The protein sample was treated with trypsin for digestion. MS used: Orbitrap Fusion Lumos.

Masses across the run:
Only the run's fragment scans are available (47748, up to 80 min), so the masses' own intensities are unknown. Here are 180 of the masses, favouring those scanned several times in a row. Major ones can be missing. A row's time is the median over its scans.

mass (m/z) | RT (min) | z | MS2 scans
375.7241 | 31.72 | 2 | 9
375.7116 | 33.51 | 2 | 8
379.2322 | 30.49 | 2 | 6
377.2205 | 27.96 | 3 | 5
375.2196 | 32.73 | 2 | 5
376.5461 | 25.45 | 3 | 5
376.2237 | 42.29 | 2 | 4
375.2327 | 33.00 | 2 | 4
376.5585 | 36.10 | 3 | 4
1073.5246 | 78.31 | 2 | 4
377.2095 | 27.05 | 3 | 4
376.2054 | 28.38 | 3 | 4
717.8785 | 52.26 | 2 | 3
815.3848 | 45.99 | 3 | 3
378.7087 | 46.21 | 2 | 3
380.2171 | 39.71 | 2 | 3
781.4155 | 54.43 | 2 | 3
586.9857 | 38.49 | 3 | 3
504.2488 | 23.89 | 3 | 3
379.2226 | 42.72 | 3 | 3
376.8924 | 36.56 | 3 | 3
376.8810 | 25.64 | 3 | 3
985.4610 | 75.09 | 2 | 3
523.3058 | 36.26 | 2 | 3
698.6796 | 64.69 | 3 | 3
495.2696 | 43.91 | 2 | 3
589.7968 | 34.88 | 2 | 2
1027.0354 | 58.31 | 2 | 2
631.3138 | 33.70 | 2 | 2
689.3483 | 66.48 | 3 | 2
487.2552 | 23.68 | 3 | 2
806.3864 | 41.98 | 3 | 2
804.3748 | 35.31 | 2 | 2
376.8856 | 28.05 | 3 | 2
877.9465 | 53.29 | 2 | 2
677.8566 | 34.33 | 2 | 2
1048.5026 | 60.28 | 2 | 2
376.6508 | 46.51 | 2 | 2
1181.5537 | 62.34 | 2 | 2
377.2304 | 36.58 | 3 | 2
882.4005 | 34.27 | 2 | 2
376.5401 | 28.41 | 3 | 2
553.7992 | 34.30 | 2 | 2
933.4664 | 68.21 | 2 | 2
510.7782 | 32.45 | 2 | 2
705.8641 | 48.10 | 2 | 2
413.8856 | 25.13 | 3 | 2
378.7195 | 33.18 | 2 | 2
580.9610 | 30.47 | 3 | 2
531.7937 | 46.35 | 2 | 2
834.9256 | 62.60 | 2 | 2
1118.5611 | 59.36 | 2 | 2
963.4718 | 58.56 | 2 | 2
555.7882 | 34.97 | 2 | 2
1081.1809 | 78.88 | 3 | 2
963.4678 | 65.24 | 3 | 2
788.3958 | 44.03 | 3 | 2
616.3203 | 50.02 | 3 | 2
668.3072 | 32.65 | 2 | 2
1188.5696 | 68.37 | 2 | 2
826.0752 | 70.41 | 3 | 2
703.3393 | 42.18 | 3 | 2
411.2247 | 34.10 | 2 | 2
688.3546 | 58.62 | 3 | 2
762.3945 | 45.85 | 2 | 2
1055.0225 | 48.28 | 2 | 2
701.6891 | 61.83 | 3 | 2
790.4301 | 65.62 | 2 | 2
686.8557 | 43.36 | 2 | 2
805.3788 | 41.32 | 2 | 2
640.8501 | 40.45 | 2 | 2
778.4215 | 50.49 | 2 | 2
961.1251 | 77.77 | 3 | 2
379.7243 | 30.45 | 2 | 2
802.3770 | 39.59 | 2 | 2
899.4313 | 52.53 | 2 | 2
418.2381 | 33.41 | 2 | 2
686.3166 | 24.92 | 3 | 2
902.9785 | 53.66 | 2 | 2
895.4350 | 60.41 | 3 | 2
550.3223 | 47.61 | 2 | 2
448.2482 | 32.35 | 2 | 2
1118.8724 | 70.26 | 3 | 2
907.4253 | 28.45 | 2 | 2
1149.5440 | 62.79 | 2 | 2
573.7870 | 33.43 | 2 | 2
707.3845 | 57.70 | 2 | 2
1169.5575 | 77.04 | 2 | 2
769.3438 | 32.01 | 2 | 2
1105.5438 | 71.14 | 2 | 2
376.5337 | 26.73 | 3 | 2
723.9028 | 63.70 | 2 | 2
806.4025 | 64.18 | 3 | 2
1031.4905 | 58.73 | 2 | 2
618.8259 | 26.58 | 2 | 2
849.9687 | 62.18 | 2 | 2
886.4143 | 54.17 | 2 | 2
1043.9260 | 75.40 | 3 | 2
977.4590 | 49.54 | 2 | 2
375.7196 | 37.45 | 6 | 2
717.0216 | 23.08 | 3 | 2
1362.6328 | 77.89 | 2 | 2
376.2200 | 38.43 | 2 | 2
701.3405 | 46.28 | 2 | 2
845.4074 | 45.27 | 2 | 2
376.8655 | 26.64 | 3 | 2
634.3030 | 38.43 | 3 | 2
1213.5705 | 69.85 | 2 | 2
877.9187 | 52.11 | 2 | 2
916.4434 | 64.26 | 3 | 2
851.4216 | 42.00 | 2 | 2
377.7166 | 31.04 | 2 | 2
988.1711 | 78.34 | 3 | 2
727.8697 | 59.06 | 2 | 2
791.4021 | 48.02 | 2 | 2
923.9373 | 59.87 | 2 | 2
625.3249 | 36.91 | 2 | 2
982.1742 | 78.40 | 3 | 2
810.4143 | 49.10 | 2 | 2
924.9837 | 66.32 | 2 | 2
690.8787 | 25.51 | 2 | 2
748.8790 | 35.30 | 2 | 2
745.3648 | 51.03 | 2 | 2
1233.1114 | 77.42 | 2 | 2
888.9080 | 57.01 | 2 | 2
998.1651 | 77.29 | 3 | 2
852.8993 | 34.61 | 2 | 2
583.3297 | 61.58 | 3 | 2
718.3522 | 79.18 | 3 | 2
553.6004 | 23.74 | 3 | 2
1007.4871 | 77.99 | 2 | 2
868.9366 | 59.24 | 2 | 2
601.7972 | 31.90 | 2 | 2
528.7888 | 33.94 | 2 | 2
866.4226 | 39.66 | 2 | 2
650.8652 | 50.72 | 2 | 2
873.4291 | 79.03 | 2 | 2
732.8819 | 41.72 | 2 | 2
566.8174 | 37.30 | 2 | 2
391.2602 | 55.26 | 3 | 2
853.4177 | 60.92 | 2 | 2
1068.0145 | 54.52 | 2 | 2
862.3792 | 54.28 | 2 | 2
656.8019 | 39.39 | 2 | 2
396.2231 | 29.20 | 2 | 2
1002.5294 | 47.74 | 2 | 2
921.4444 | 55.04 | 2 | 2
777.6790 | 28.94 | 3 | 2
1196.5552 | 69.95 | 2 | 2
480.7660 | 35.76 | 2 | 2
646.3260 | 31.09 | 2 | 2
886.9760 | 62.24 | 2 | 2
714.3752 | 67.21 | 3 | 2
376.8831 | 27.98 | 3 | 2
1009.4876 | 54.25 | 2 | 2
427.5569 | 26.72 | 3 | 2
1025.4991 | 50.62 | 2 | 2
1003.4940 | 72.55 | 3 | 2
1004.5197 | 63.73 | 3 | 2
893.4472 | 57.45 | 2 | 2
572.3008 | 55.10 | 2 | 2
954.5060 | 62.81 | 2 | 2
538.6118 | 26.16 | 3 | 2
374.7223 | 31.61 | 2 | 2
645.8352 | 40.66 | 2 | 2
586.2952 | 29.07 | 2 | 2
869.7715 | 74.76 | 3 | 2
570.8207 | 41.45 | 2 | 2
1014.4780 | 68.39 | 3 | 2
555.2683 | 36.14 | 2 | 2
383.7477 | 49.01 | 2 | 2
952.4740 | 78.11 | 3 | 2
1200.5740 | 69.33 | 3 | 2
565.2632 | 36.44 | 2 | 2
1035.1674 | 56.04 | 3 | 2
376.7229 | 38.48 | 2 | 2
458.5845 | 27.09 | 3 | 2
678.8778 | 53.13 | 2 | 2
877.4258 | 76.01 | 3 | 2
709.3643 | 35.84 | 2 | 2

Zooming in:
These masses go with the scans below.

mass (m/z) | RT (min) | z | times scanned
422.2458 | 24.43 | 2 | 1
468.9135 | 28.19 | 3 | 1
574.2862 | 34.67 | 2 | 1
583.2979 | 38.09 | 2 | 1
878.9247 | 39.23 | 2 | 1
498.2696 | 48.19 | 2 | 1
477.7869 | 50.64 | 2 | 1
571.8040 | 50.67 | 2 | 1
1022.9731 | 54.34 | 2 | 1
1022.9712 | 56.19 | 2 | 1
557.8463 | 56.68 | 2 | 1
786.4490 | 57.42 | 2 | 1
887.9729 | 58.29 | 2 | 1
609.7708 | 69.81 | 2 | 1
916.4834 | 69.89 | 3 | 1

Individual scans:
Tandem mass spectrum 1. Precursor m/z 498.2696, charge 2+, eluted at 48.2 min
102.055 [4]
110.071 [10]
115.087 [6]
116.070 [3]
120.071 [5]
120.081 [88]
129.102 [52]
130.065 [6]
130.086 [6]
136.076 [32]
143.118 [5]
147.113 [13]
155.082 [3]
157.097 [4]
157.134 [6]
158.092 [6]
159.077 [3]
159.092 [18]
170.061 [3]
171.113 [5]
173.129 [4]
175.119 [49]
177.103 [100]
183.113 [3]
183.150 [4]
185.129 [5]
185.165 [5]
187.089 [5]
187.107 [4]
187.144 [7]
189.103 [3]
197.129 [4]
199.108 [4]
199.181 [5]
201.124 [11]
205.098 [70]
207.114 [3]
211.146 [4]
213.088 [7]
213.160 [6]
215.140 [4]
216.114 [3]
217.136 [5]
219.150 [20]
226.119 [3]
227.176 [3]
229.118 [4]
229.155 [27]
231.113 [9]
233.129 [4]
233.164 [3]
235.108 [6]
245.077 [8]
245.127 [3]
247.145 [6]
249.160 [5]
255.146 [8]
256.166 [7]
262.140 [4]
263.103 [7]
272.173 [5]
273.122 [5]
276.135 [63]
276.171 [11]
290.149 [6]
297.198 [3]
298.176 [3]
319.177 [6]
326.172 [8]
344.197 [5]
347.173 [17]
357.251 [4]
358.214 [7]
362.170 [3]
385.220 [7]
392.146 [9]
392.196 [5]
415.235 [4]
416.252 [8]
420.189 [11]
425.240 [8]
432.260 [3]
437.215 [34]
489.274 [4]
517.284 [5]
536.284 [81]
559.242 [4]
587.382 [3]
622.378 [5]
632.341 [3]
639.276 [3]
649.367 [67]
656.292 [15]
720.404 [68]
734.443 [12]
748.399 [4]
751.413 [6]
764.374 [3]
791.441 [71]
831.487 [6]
Ranked matches:
* GFAAIVFDR [high, 99%]
Fragment annotation: [(120.08, "immonium F"), (157.13, "int. AI-CO"), (158.09, "y_1-NH3"), (175.12, "y_1"), (177.10, "a_2"), (185.13, "int. AI"), (185.17, "int. IV-CO"), (187.09, "b_2-H2O"), (205.10, "b_2"), (213.16, "int. IV"), (219.15, "int. VF-CO"), (235.11, "int. FD-CO"), (247.15, "int. VF"), (256.17, "int. AAI"), (263.10, "int. FD"), (273.12, "y_2-NH3"), (276.14, "b_3"), (290.15, "y_2"), (319.18, "a_4"), (347.17, "b_4"), (362.17, "int. VFD"), (420.19, "y_3-NH3"), (437.22, "y_3"), (536.28, "y_4"), (632.34, "y_5-NH3"), (649.37, "y_5"), (720.40, "y_6"), (791.44, "y_7")]

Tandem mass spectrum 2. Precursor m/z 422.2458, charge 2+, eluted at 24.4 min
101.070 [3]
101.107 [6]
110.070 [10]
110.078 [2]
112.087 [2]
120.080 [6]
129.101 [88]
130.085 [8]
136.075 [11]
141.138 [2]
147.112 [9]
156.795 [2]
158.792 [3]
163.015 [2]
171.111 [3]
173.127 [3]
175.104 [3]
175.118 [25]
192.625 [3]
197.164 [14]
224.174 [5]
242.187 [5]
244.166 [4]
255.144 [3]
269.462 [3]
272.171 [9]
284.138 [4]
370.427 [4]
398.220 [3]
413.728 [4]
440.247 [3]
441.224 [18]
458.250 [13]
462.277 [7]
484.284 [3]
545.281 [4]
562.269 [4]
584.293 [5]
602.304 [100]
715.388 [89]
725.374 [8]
Ranked matches:
* KLGSPWR [high, 98%]
Fragment annotation: [(101.11, "a_1"), (112.09, "immonium R-NH3"), (171.11, "int. LG"), (175.12, "y_1"), (224.17, "b_2-H2O"), (242.19, "b_2"), (284.14, "int. PW"), (413.73, "precursor-NH3^2"), (441.22, "y_3-NH3"), (458.25, "y_3"), (545.28, "y_4"), (584.29, "y_5-H2O"), (602.30, "y_5"), (715.39, "y_6")]

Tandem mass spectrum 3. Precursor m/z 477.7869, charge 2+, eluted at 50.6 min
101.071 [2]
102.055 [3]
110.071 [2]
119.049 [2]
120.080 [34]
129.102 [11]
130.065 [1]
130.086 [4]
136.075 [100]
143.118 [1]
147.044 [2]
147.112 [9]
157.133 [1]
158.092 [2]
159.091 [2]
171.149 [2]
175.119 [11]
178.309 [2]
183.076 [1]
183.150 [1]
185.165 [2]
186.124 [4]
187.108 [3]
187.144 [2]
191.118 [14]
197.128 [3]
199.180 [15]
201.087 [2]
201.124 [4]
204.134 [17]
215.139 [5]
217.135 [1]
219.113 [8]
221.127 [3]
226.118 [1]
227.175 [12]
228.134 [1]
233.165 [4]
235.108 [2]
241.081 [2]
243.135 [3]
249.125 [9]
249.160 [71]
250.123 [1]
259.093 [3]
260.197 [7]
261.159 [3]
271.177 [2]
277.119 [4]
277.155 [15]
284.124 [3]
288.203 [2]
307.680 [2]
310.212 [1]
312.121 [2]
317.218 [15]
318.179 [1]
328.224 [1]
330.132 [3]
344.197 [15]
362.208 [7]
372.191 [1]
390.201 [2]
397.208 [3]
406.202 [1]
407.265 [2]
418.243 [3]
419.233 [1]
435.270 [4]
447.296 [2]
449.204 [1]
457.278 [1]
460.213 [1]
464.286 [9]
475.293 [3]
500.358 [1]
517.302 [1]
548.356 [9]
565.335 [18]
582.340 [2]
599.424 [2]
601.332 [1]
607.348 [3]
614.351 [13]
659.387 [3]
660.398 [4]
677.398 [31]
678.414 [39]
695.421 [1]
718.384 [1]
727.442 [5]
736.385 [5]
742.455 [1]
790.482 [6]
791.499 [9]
Ranked matches:
* YLITFLGK [high, 98%]
Fragment annotation: [(120.08, "immonium F"), (129.10, "y_1-H2O"), (130.09, "y_1-NH3"), (136.08, "immonium Y"), (147.11, "y_1"), (186.12, "y_2-H2O"), (187.11, "y_2-NH3"), (187.14, "int. IT-CO"), (197.13, "int. IT-H2O"), (199.18, "int. LI-CO"), (204.13, "y_2"), (215.14, "int. IT"), (221.13, "int. TF-CO"), (227.18, "int. LI"), (233.17, "int. FL-CO"), (249.13, "int. TF"), (249.16, "a_2"), (261.16, "int. FL"), (277.16, "b_2"), (310.21, "int. LIT-H2O"), (317.22, "y_3"), (318.18, "int. FLG"), (328.22, "int. LIT"), (344.20, "int. ITF-H2O"), (362.21, "int. ITF"), (464.29, "y_4"), (475.29, "int. LITF"), (565.34, "y_5"), (678.41, "y_6"), (791.50, "y_7")]

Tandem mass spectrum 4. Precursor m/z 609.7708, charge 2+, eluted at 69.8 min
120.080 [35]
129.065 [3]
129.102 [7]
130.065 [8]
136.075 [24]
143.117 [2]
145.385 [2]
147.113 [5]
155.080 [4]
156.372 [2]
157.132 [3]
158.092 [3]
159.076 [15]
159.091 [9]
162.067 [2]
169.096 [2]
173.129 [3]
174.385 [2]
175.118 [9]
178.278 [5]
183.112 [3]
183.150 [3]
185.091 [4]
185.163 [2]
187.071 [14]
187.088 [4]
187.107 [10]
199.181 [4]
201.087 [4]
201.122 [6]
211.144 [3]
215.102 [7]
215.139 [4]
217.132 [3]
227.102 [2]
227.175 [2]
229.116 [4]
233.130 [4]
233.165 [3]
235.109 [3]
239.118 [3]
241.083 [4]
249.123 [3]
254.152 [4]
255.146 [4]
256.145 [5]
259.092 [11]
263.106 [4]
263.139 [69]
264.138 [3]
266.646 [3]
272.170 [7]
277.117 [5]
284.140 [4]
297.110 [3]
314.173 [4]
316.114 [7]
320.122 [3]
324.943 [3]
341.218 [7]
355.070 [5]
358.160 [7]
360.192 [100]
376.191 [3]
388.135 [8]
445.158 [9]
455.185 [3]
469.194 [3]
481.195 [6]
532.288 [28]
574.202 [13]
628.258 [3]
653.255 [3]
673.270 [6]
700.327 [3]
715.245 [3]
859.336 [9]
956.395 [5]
Ranked matches:
* DAEEEVWPPF [high, 99%]
Fragment annotation: [(120.08, "immonium F"), (159.08, "a_2"), (159.09, "immonium W"), (187.07, "b_2"), (201.09, "int. AE"), (201.12, "int. EV-CO"), (229.12, "int. EV"), (241.08, "int. EE-H2O"), (256.15, "int. WP-CO"), (259.09, "int. EE"), (263.14, "y_2"), (284.14, "int. WP"), (316.11, "b_3"), (358.16, "int. EEV"), (360.19, "y_3"), (388.14, "int. EEE"), (445.16, "b_4"), (574.20, "b_5"), (673.27, "b_6"), (859.34, "b_7"), (956.40, "b_8")]

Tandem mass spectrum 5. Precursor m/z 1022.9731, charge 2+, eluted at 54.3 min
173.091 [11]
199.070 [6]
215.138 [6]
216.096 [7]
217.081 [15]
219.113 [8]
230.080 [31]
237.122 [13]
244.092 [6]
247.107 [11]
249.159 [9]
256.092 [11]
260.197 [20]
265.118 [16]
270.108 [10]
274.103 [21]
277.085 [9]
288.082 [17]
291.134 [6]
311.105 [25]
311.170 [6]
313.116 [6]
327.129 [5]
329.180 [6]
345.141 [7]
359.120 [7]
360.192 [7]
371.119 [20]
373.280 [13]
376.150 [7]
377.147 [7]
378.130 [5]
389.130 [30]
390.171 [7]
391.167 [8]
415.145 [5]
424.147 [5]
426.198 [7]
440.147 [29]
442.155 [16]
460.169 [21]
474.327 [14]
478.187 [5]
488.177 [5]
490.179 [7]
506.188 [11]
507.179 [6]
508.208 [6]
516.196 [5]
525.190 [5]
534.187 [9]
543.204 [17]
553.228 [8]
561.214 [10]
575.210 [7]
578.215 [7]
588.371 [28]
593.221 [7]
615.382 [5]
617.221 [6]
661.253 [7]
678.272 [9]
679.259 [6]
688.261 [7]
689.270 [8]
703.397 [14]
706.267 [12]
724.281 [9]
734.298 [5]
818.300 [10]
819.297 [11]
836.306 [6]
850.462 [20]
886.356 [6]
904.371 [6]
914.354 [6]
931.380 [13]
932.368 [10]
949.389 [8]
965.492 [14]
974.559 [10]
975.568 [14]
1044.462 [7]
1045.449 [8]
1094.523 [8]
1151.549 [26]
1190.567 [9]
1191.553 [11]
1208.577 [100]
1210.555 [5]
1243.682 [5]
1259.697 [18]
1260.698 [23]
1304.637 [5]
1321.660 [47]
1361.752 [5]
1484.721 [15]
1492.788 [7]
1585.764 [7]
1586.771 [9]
Ranked matches:
* ATN[Deamidated]GDTYLGGEDFDNTLLK [high, 98%]
Fragment annotation: [(173.09, "b_2"), (244.09, "int. GGE"), (256.09, "int. TN[Deamidated]G-H2O"), (260.20, "y_2"), (270.11, "b_3-H2O"), (274.10, "int. TN[Deamidated]G"), (288.08, "int. N[Deamidated]GD"), (311.17, "int. NTL-H2O"), (327.13, "b_4-H2O"), (329.18, "int. NTL"), (345.14, "b_4"), (359.12, "int. GGED"), (373.28, "y_3"), (377.15, "int. FDN"), (378.13, "int. DFD"), (389.13, "int. TN[Deamidated]GD"), (442.16, "b_5-H2O"), (460.17, "b_5"), (474.33, "y_4"), (543.20, "b_6-H2O"), (561.21, "b_6"), (588.37, "y_5"), (703.40, "y_6"), (706.27, "b_7-H2O"), (724.28, "b_7"), (850.46, "y_7"), (965.49, "y_8"), (1094.52, "y_9"), (1151.55, "y_10"), (1190.57, "y_11-H2O"), (1191.55, "y_11-NH3"), (1208.58, "y_11"), (1304.64, "y_12-NH3"), (1321.66, "y_12"), (1484.72, "y_13"), (1585.76, "y_14"), (1586.77, "y_14 M+1")]

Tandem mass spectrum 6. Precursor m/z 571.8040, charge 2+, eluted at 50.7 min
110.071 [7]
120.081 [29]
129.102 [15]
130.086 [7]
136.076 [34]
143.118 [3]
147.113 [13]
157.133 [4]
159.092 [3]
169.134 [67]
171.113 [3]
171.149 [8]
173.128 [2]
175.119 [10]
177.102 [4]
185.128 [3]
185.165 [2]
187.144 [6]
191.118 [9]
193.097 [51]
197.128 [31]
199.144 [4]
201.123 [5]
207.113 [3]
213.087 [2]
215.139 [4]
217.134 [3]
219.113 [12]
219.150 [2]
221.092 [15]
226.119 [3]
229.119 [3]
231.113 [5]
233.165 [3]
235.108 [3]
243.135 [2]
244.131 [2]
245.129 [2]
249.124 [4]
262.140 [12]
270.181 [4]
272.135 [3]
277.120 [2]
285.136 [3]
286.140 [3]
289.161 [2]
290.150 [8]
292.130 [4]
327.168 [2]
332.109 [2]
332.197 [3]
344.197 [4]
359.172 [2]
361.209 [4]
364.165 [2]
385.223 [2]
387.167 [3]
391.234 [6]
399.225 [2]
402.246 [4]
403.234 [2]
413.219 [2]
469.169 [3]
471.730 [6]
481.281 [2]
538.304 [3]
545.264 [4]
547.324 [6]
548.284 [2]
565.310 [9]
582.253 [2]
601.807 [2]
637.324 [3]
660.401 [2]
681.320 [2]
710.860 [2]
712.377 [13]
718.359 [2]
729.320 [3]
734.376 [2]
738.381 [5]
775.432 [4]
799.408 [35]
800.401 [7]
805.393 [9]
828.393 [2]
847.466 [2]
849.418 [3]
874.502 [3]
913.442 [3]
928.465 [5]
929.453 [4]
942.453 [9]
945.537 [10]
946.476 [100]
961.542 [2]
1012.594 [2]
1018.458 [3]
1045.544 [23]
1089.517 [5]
Ranked matches:
* PVFSFYLNR [high, 99%]
Fragment annotation: [(120.08, "immonium F"), (136.08, "immonium Y"), (169.13, "a_2"), (175.12, "y_1"), (197.13, "b_2"), (207.11, "int. FS-CO"), (235.11, "int. FS"), (272.14, "y_2-NH3"), (289.16, "y_2"), (344.20, "b_3"), (385.22, "y_3-NH3"), (402.25, "y_3"), (413.22, "b_4-H2O"), (548.28, "y_4-NH3"), (565.31, "y_4"), (712.38, "y_5"), (799.41, "y_6"), (928.47, "y_7-H2O"), (929.45, "y_7-NH3"), (946.48, "y_7"), (1045.54, "y_8")]

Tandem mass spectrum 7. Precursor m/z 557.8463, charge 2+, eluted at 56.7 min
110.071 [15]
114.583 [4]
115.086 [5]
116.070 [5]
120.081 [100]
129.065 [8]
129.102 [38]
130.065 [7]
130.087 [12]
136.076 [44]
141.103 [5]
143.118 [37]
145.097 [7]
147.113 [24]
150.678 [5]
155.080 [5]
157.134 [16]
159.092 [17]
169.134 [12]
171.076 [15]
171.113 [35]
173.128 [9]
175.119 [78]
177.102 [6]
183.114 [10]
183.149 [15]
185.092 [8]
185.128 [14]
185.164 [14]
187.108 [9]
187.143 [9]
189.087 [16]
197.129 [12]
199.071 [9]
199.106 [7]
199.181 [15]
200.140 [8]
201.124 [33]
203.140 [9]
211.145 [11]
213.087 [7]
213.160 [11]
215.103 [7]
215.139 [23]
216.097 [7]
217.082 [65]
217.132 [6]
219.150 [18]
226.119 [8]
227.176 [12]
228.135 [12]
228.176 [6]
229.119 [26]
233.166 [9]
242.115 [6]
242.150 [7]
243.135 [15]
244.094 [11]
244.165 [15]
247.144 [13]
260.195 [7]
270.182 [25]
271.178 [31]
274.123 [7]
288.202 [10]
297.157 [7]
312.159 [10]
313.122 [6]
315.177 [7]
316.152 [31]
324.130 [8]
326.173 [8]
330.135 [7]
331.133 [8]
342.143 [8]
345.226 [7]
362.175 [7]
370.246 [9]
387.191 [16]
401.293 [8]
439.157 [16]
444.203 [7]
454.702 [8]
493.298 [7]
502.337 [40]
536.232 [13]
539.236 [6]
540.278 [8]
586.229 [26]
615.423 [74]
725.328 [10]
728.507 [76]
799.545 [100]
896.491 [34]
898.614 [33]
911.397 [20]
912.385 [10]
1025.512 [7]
Ranked matches:
* TN[Deamidated]VALLTILR [high, 98%]
Fragment annotation: [(175.12, "y_1"), (189.09, "a_2"), (199.07, "b_2-H2O"), (217.08, "b_2"), (271.18, "y_2-NH3"), (288.20, "y_2"), (316.15, "b_3"), (387.19, "b_4"), (401.29, "y_3"), (502.34, "y_4"), (615.42, "y_5"), (728.51, "y_6"), (799.55, "y_7"), (898.61, "y_8")]

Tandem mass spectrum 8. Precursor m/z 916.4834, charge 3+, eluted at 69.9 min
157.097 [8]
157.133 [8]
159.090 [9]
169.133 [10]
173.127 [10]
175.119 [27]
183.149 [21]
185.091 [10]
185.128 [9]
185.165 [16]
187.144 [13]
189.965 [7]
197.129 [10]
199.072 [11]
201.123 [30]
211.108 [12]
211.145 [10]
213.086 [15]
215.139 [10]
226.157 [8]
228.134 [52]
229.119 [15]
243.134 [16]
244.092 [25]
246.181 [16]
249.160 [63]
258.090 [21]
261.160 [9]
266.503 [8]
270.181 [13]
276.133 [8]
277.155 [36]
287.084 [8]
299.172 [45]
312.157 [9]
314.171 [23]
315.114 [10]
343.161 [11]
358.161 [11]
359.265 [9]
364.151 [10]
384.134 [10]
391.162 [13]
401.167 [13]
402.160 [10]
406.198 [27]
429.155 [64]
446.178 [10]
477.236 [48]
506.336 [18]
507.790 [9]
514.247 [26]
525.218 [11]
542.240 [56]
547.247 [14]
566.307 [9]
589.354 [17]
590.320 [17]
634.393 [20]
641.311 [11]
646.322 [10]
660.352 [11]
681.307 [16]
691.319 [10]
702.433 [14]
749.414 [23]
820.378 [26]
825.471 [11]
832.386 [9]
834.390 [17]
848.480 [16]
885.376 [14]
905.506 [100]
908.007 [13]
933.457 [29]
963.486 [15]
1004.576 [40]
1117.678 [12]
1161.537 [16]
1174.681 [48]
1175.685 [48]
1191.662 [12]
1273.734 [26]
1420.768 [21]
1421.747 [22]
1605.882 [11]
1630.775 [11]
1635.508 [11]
Ranked matches:
* YIEAIEN[Deamidated]VPC[Carbamidomethyl]GNIVGLVGVDQFLVK [high, 98%]
Fragment annotation: [(246.18, "y_2"), (249.16, "a_2"), (270.18, "int. IVG"), (277.16, "b_2"), (312.16, "int. N[Deamidated]VP"), (314.17, "int. IEA"), (315.11, "int. PC[Carbamidomethyl]G"), (343.16, "int. VDQ"), (358.16, "int. IEN[Deamidated]"), (359.27, "y_3"), (391.16, "int. DQF"), (406.20, "b_3"), (429.16, "int. PC[Carbamidomethyl]GN"), (477.24, "b_4"), (506.34, "y_4"), (542.24, "int. PC[Carbamidomethyl]GNI"), (590.32, "b_5"), (634.39, "y_5"), (641.31, "int. PC[Carbamidomethyl]GNIV"), (749.41, "y_6"), (834.39, "b_7"), (848.48, "y_7"), (905.51, "y_8"), (908.01, "y_17^2"), (933.46, "b_8"), (1004.58, "y_9"), (1117.68, "y_10"), (1174.68, "y_11"), (1175.69, "y_11 M+1"), (1273.73, "y_12"), (1630.78, "b_15")]

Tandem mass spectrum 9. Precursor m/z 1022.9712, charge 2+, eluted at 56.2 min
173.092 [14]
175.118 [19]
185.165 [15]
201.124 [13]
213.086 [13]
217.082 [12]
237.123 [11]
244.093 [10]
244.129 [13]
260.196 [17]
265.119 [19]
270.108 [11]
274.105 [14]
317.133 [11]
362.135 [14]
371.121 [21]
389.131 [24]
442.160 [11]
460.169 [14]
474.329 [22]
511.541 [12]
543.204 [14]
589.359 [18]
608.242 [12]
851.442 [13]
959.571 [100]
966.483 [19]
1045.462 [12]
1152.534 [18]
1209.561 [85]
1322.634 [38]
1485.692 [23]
The same precursor as scan 5, but 2 min later. A modification may sit on another residue here, which would move the fragments between the two sites. The peaks in common include that scan's b_2, y_2 and y_4.
Ranked matches:
* ATNGDTYLGGEDFDN[Deamidated]TLLK [high, 98%]
Fragment annotation: [(173.09, "b_2"), (217.08, "int. DT"), (237.12, "int. TY-CO"), (244.09, "int. GGE"), (260.20, "y_2"), (265.12, "int. TY"), (270.11, "b_3-NH3"), (274.11, "int. GDT"), (442.16, "b_5-NH3"), (474.33, "y_4"), (543.20, "b_6-NH3"), (589.36, "y_5"), (851.44, "y_7"), (966.48, "y_8"), (1152.53, "y_10"), (1209.56, "y_11"), (1322.63, "y_12"), (1485.69, "y_13")]

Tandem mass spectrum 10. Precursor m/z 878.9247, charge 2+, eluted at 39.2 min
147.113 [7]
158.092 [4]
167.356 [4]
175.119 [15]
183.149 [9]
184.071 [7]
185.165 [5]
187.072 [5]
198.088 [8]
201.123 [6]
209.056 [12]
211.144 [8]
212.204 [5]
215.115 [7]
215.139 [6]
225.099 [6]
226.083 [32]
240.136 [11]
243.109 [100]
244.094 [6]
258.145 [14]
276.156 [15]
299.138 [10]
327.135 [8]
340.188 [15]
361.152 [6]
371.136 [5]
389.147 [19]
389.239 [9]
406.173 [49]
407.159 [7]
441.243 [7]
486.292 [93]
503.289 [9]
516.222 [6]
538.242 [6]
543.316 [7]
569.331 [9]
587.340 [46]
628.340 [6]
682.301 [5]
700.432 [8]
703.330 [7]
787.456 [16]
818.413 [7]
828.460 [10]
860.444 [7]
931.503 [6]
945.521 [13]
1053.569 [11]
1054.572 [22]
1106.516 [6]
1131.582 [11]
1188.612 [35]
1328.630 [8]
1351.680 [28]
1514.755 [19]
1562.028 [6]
Ranked matches:
* NQYYGGESASITPLEK [high, 99%]
Fragment annotation: [(147.11, "y_1"), (183.15, "int. PL-CO"), (187.07, "int. GE"), (201.12, "int. SI"), (211.14, "int. PL"), (215.12, "a_2"), (215.14, "int. IT"), (225.10, "b_2-H2O"), (226.08, "b_2-NH3"), (243.11, "b_2"), (244.09, "int. GGE"), (258.15, "y_2-H2O"), (276.16, "y_2"), (299.14, "int. YY-CO"), (327.14, "int. YY"), (340.19, "int. PLE"), (389.15, "b_3-NH3"), (389.24, "y_3"), (406.17, "b_3"), (407.16, "int. YGGE"), (486.29, "y_4"), (569.33, "y_5-H2O"), (587.34, "y_5"), (787.46, "y_7"), (945.52, "y_9"), (1131.58, "y_11"), (1188.61, "y_12"), (1351.68, "y_13")]

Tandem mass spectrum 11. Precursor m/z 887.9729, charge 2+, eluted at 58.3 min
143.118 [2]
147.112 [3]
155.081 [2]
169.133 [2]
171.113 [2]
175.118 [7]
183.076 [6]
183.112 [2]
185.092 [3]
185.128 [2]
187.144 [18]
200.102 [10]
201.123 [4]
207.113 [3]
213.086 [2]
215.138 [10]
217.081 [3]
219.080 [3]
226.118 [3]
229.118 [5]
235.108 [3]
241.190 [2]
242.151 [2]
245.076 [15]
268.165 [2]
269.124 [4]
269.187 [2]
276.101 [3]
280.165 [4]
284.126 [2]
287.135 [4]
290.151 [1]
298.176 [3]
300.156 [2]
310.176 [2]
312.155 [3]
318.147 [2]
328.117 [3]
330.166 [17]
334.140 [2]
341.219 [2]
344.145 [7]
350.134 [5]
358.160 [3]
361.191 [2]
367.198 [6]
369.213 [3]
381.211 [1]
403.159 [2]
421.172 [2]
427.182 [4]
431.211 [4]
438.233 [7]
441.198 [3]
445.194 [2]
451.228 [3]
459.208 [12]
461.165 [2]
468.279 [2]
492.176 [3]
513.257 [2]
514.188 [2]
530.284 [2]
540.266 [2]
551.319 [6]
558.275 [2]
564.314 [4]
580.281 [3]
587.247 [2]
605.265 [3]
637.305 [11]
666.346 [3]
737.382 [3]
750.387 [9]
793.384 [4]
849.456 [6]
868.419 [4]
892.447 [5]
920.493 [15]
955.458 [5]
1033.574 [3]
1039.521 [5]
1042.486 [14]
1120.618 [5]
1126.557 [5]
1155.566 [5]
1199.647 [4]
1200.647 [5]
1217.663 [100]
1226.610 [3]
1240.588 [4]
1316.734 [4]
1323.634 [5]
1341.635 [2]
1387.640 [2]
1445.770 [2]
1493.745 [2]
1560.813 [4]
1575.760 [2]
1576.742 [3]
Ranked matches:
* TIDEVPTVAVLGSGGGFR [high, 99%]
Fragment annotation: [(143.12, "int. VA-CO"), (171.11, "int. VA"), (175.12, "y_1"), (183.11, "int. TV-H2O"), (187.14, "a_2"), (201.12, "int. TV"), (215.14, "b_2"), (217.08, "int. DE-CO"), (229.12, "int. ID"), (245.08, "int. DE"), (280.17, "int. VPT-H2O"), (298.18, "int. VPT"), (312.16, "b_3-H2O"), (330.17, "b_3"), (341.22, "int. AVLG"), (344.15, "int. DEV"), (358.16, "int. IDE"), (369.21, "int. PTVA"), (431.21, "a_4"), (441.20, "b_4-H2O"), (459.21, "b_4"), (468.28, "int. PTVAV"), (530.28, "a_5"), (540.27, "b_5-H2O"), (558.28, "b_5"), (580.28, "y_6"), (637.31, "y_7"), (750.39, "y_8"), (849.46, "y_9"), (920.49, "y_10"), (1120.62, "y_12"), (1199.65, "y_13-H2O"), (1200.65, "y_13-H2O M+1"), (1217.66, "y_13"), (1316.73, "y_14"), (1445.77, "y_15"), (1560.81, "y_16")]

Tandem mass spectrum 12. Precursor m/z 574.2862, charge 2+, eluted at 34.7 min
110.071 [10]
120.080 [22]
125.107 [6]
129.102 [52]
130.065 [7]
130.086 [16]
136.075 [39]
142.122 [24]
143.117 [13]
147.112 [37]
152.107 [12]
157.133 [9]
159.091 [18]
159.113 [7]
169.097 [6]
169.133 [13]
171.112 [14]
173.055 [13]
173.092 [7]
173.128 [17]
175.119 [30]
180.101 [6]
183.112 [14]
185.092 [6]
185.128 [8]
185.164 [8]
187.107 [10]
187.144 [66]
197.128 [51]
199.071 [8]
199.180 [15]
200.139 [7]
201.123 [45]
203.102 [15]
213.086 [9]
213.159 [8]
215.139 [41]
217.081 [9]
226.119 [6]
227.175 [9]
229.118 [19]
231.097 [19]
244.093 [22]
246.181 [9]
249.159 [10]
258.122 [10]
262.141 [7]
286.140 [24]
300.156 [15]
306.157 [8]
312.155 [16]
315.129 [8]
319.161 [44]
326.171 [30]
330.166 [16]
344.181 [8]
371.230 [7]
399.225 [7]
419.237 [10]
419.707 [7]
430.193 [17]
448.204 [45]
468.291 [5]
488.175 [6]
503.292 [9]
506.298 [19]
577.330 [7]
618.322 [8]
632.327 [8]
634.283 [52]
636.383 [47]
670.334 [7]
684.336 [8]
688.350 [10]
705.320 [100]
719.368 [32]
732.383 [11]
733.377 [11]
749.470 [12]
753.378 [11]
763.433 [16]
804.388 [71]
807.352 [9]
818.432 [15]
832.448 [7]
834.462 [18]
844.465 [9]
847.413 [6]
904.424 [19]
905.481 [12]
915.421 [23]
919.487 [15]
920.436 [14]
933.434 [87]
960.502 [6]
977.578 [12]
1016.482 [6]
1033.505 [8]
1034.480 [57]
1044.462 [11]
Ranked matches:
* LTEVAWEGDK [high, 99%]
Fragment annotation: [(129.10, "y_1-H2O"), (130.09, "y_1-NH3"), (143.12, "int. VA-CO"), (147.11, "y_1"), (159.09, "immonium W"), (171.11, "int. VA"), (173.06, "int. GD"), (187.14, "a_2"), (197.13, "b_2-H2O"), (201.12, "int. EV-CO"), (203.10, "int. TE-CO"), (213.09, "int. TE-H2O"), (215.14, "b_2"), (229.12, "int. EV"), (231.10, "int. TE"), (258.12, "int. AW"), (262.14, "y_2"), (300.16, "int. EVA"), (312.16, "int. TEV-H2O"), (319.16, "y_3"), (326.17, "b_3-H2O"), (330.17, "int. TEV"), (344.18, "b_3"), (430.19, "y_4-H2O"), (448.20, "y_4"), (488.18, "int. WEGD"), (634.28, "y_5"), (705.32, "y_6"), (804.39, "y_7"), (915.42, "y_8-H2O"), (933.43, "y_8"), (1034.48, "y_9")]

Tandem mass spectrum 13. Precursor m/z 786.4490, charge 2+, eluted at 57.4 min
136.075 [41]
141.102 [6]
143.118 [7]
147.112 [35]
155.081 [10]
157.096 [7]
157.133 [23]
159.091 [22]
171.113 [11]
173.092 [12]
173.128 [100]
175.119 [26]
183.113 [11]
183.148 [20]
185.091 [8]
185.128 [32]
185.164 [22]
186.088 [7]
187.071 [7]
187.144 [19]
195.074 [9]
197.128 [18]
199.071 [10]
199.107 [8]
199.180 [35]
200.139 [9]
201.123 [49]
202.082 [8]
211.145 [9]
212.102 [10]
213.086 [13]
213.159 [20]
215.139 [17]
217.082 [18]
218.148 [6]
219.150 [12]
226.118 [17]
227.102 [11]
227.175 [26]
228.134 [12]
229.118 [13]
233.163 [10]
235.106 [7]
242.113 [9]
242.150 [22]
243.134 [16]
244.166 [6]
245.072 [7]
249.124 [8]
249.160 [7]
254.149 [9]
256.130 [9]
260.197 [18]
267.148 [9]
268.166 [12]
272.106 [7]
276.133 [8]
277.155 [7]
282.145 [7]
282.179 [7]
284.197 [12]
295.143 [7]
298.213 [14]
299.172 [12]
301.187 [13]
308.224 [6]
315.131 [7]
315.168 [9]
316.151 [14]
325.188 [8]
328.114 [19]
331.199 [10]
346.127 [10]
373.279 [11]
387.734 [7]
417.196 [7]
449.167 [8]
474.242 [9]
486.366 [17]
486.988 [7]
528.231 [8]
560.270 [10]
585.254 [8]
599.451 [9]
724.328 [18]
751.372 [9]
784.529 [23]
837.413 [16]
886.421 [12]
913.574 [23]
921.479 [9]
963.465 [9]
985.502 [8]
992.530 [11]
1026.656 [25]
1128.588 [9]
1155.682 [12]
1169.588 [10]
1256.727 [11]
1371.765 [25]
Ranked matches:
* TVDTELEGQILLLK [high, 99%]
Fragment annotation: [(147.11, "y_1"), (173.13, "a_2"), (183.11, "b_2-H2O"), (201.12, "b_2"), (260.20, "y_2"), (299.17, "int. GQI"), (315.13, "int. EGQ"), (316.15, "b_3"), (373.28, "y_3"), (417.20, "b_4"), (486.37, "y_4"), (528.23, "b_5-H2O"), (599.45, "y_5"), (784.53, "y_7"), (913.57, "y_8"), (1026.66, "y_9"), (1155.68, "y_10"), (1256.73, "y_11"), (1371.77, "y_12")]

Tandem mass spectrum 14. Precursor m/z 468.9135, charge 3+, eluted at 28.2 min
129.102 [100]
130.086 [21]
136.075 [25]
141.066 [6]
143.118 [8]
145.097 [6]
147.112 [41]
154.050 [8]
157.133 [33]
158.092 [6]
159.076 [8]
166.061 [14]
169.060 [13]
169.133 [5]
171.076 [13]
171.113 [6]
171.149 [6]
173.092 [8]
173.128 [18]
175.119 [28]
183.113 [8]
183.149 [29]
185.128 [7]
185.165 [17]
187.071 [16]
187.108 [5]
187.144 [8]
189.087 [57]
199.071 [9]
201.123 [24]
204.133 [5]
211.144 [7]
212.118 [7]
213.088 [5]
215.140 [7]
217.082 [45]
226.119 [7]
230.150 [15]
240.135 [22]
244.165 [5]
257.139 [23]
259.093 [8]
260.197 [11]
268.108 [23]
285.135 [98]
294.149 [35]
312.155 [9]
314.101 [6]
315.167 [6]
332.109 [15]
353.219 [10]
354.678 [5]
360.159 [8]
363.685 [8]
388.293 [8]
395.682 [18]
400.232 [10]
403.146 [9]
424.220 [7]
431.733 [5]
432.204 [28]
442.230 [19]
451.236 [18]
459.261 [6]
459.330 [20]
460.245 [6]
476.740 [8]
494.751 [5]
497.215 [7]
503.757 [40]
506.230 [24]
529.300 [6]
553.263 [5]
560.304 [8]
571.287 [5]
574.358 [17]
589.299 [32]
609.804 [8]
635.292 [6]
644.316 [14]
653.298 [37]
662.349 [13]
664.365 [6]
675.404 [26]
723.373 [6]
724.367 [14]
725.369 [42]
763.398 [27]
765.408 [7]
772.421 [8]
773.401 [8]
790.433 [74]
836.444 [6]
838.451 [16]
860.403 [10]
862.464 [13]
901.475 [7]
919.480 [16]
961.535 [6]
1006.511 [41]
Ranked matches:
* EGVISEDTDAKLK [high, 99%]
Fragment annotation: [(129.10, "y_1-H2O"), (130.09, "y_1-NH3"), (147.11, "y_1"), (159.08, "a_2"), (169.06, "b_2-H2O"), (187.07, "b_2"), (260.20, "y_2"), (314.10, "int. SED-H2O"), (315.17, "int. DAK"), (332.11, "int. SED"), (388.29, "y_3"), (403.15, "int. DTDA"), (451.24, "y_8-H2O^2"), (459.33, "y_4"), (460.25, "y_8^2"), (494.75, "y_9-H2O^2"), (503.76, "y_9^2"), (560.30, "y_10^2"), (574.36, "y_5"), (675.40, "y_6"), (772.42, "y_7-H2O"), (773.40, "y_7-NH3"), (790.43, "y_7"), (901.48, "y_8-H2O"), (919.48, "y_8"), (1006.51, "y_9")]

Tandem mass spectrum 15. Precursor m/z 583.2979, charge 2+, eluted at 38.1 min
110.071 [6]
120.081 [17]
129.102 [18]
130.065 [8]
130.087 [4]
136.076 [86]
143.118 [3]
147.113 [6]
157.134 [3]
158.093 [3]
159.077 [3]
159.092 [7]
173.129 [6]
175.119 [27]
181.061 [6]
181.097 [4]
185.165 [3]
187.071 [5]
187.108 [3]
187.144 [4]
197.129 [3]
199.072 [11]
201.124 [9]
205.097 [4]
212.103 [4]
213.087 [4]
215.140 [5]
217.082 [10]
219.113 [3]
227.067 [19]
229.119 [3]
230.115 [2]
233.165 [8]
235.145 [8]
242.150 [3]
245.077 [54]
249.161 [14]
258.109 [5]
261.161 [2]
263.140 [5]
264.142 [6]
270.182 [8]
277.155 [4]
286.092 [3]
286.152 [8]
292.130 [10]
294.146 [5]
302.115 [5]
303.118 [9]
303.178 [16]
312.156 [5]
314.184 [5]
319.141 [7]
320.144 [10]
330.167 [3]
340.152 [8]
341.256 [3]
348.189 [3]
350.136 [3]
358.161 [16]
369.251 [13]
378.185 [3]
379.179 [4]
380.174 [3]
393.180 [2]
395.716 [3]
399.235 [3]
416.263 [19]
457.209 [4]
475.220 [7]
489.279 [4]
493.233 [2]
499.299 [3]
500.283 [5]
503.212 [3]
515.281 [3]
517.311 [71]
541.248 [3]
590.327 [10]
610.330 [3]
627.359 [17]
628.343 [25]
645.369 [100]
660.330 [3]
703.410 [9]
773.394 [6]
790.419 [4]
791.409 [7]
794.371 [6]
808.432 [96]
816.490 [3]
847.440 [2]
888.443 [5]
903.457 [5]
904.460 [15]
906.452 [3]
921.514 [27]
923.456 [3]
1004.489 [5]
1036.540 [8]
Ranked matches:
* EDLYQTLQR [high, 99%]
Fragment annotation: [(136.08, "immonium Y"), (158.09, "y_1-NH3"), (175.12, "y_1"), (187.14, "int. TL-CO"), (197.13, "int. TL-H2O"), (201.12, "int. DL-CO"), (212.10, "int. QT-H2O"), (215.14, "int. TL"), (217.08, "a_2"), (227.07, "b_2-H2O"), (229.12, "int. DL"), (230.12, "int. QT"), (242.15, "int. LQ"), (245.08, "b_2"), (249.16, "int. LY-CO"), (277.16, "int. LY"), (286.15, "y_2-NH3"), (292.13, "int. YQ"), (303.18, "y_2"), (314.18, "y_5-H2O^2"), (330.17, "a_3"), (340.15, "b_3-H2O"), (358.16, "b_3"), (393.18, "int. YQT"), (395.72, "y_6-H2O^2"), (399.24, "y_3-NH3"), (416.26, "y_3"), (499.30, "y_4-H2O"), (500.28, "y_4-NH3"), (503.21, "b_4-H2O"), (517.31, "y_4"), (627.36, "y_5-H2O"), (628.34, "y_5-NH3"), (645.37, "y_5"), (790.42, "y_6-H2O"), (791.41, "y_6-NH3"), (808.43, "y_6"), (921.51, "y_7"), (1036.54, "y_8")]

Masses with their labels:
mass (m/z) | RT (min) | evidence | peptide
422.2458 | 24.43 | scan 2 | KLGSPWR
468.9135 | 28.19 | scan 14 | EGVISEDTDAKLK
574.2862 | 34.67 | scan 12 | LTEVAWEGDK
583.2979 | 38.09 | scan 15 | EDLYQTLQR
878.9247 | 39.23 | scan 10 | NQYYGGESASITPLEK
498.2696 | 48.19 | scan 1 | GFAAIVFDR
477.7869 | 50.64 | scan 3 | YLITFLGK
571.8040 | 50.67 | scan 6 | PVFSFYLNR
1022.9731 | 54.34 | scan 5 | ATN[Deamidated]GDTYLGGEDFDNTLLK
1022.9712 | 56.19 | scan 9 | ATNGDTYLGGEDFDN[Deamidated]TLLK
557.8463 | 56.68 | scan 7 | TN[Deamidated]VALLTILR
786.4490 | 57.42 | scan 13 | TVDTELEGQILLLK
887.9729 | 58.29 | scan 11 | TIDEVPTVAVLGSGGGFR
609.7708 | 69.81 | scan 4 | DAEEEVWPPF
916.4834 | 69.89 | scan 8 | YIEAIEN[Deamidated]VPC[Carbamidomethyl]GNIVGLVGVDQFLVK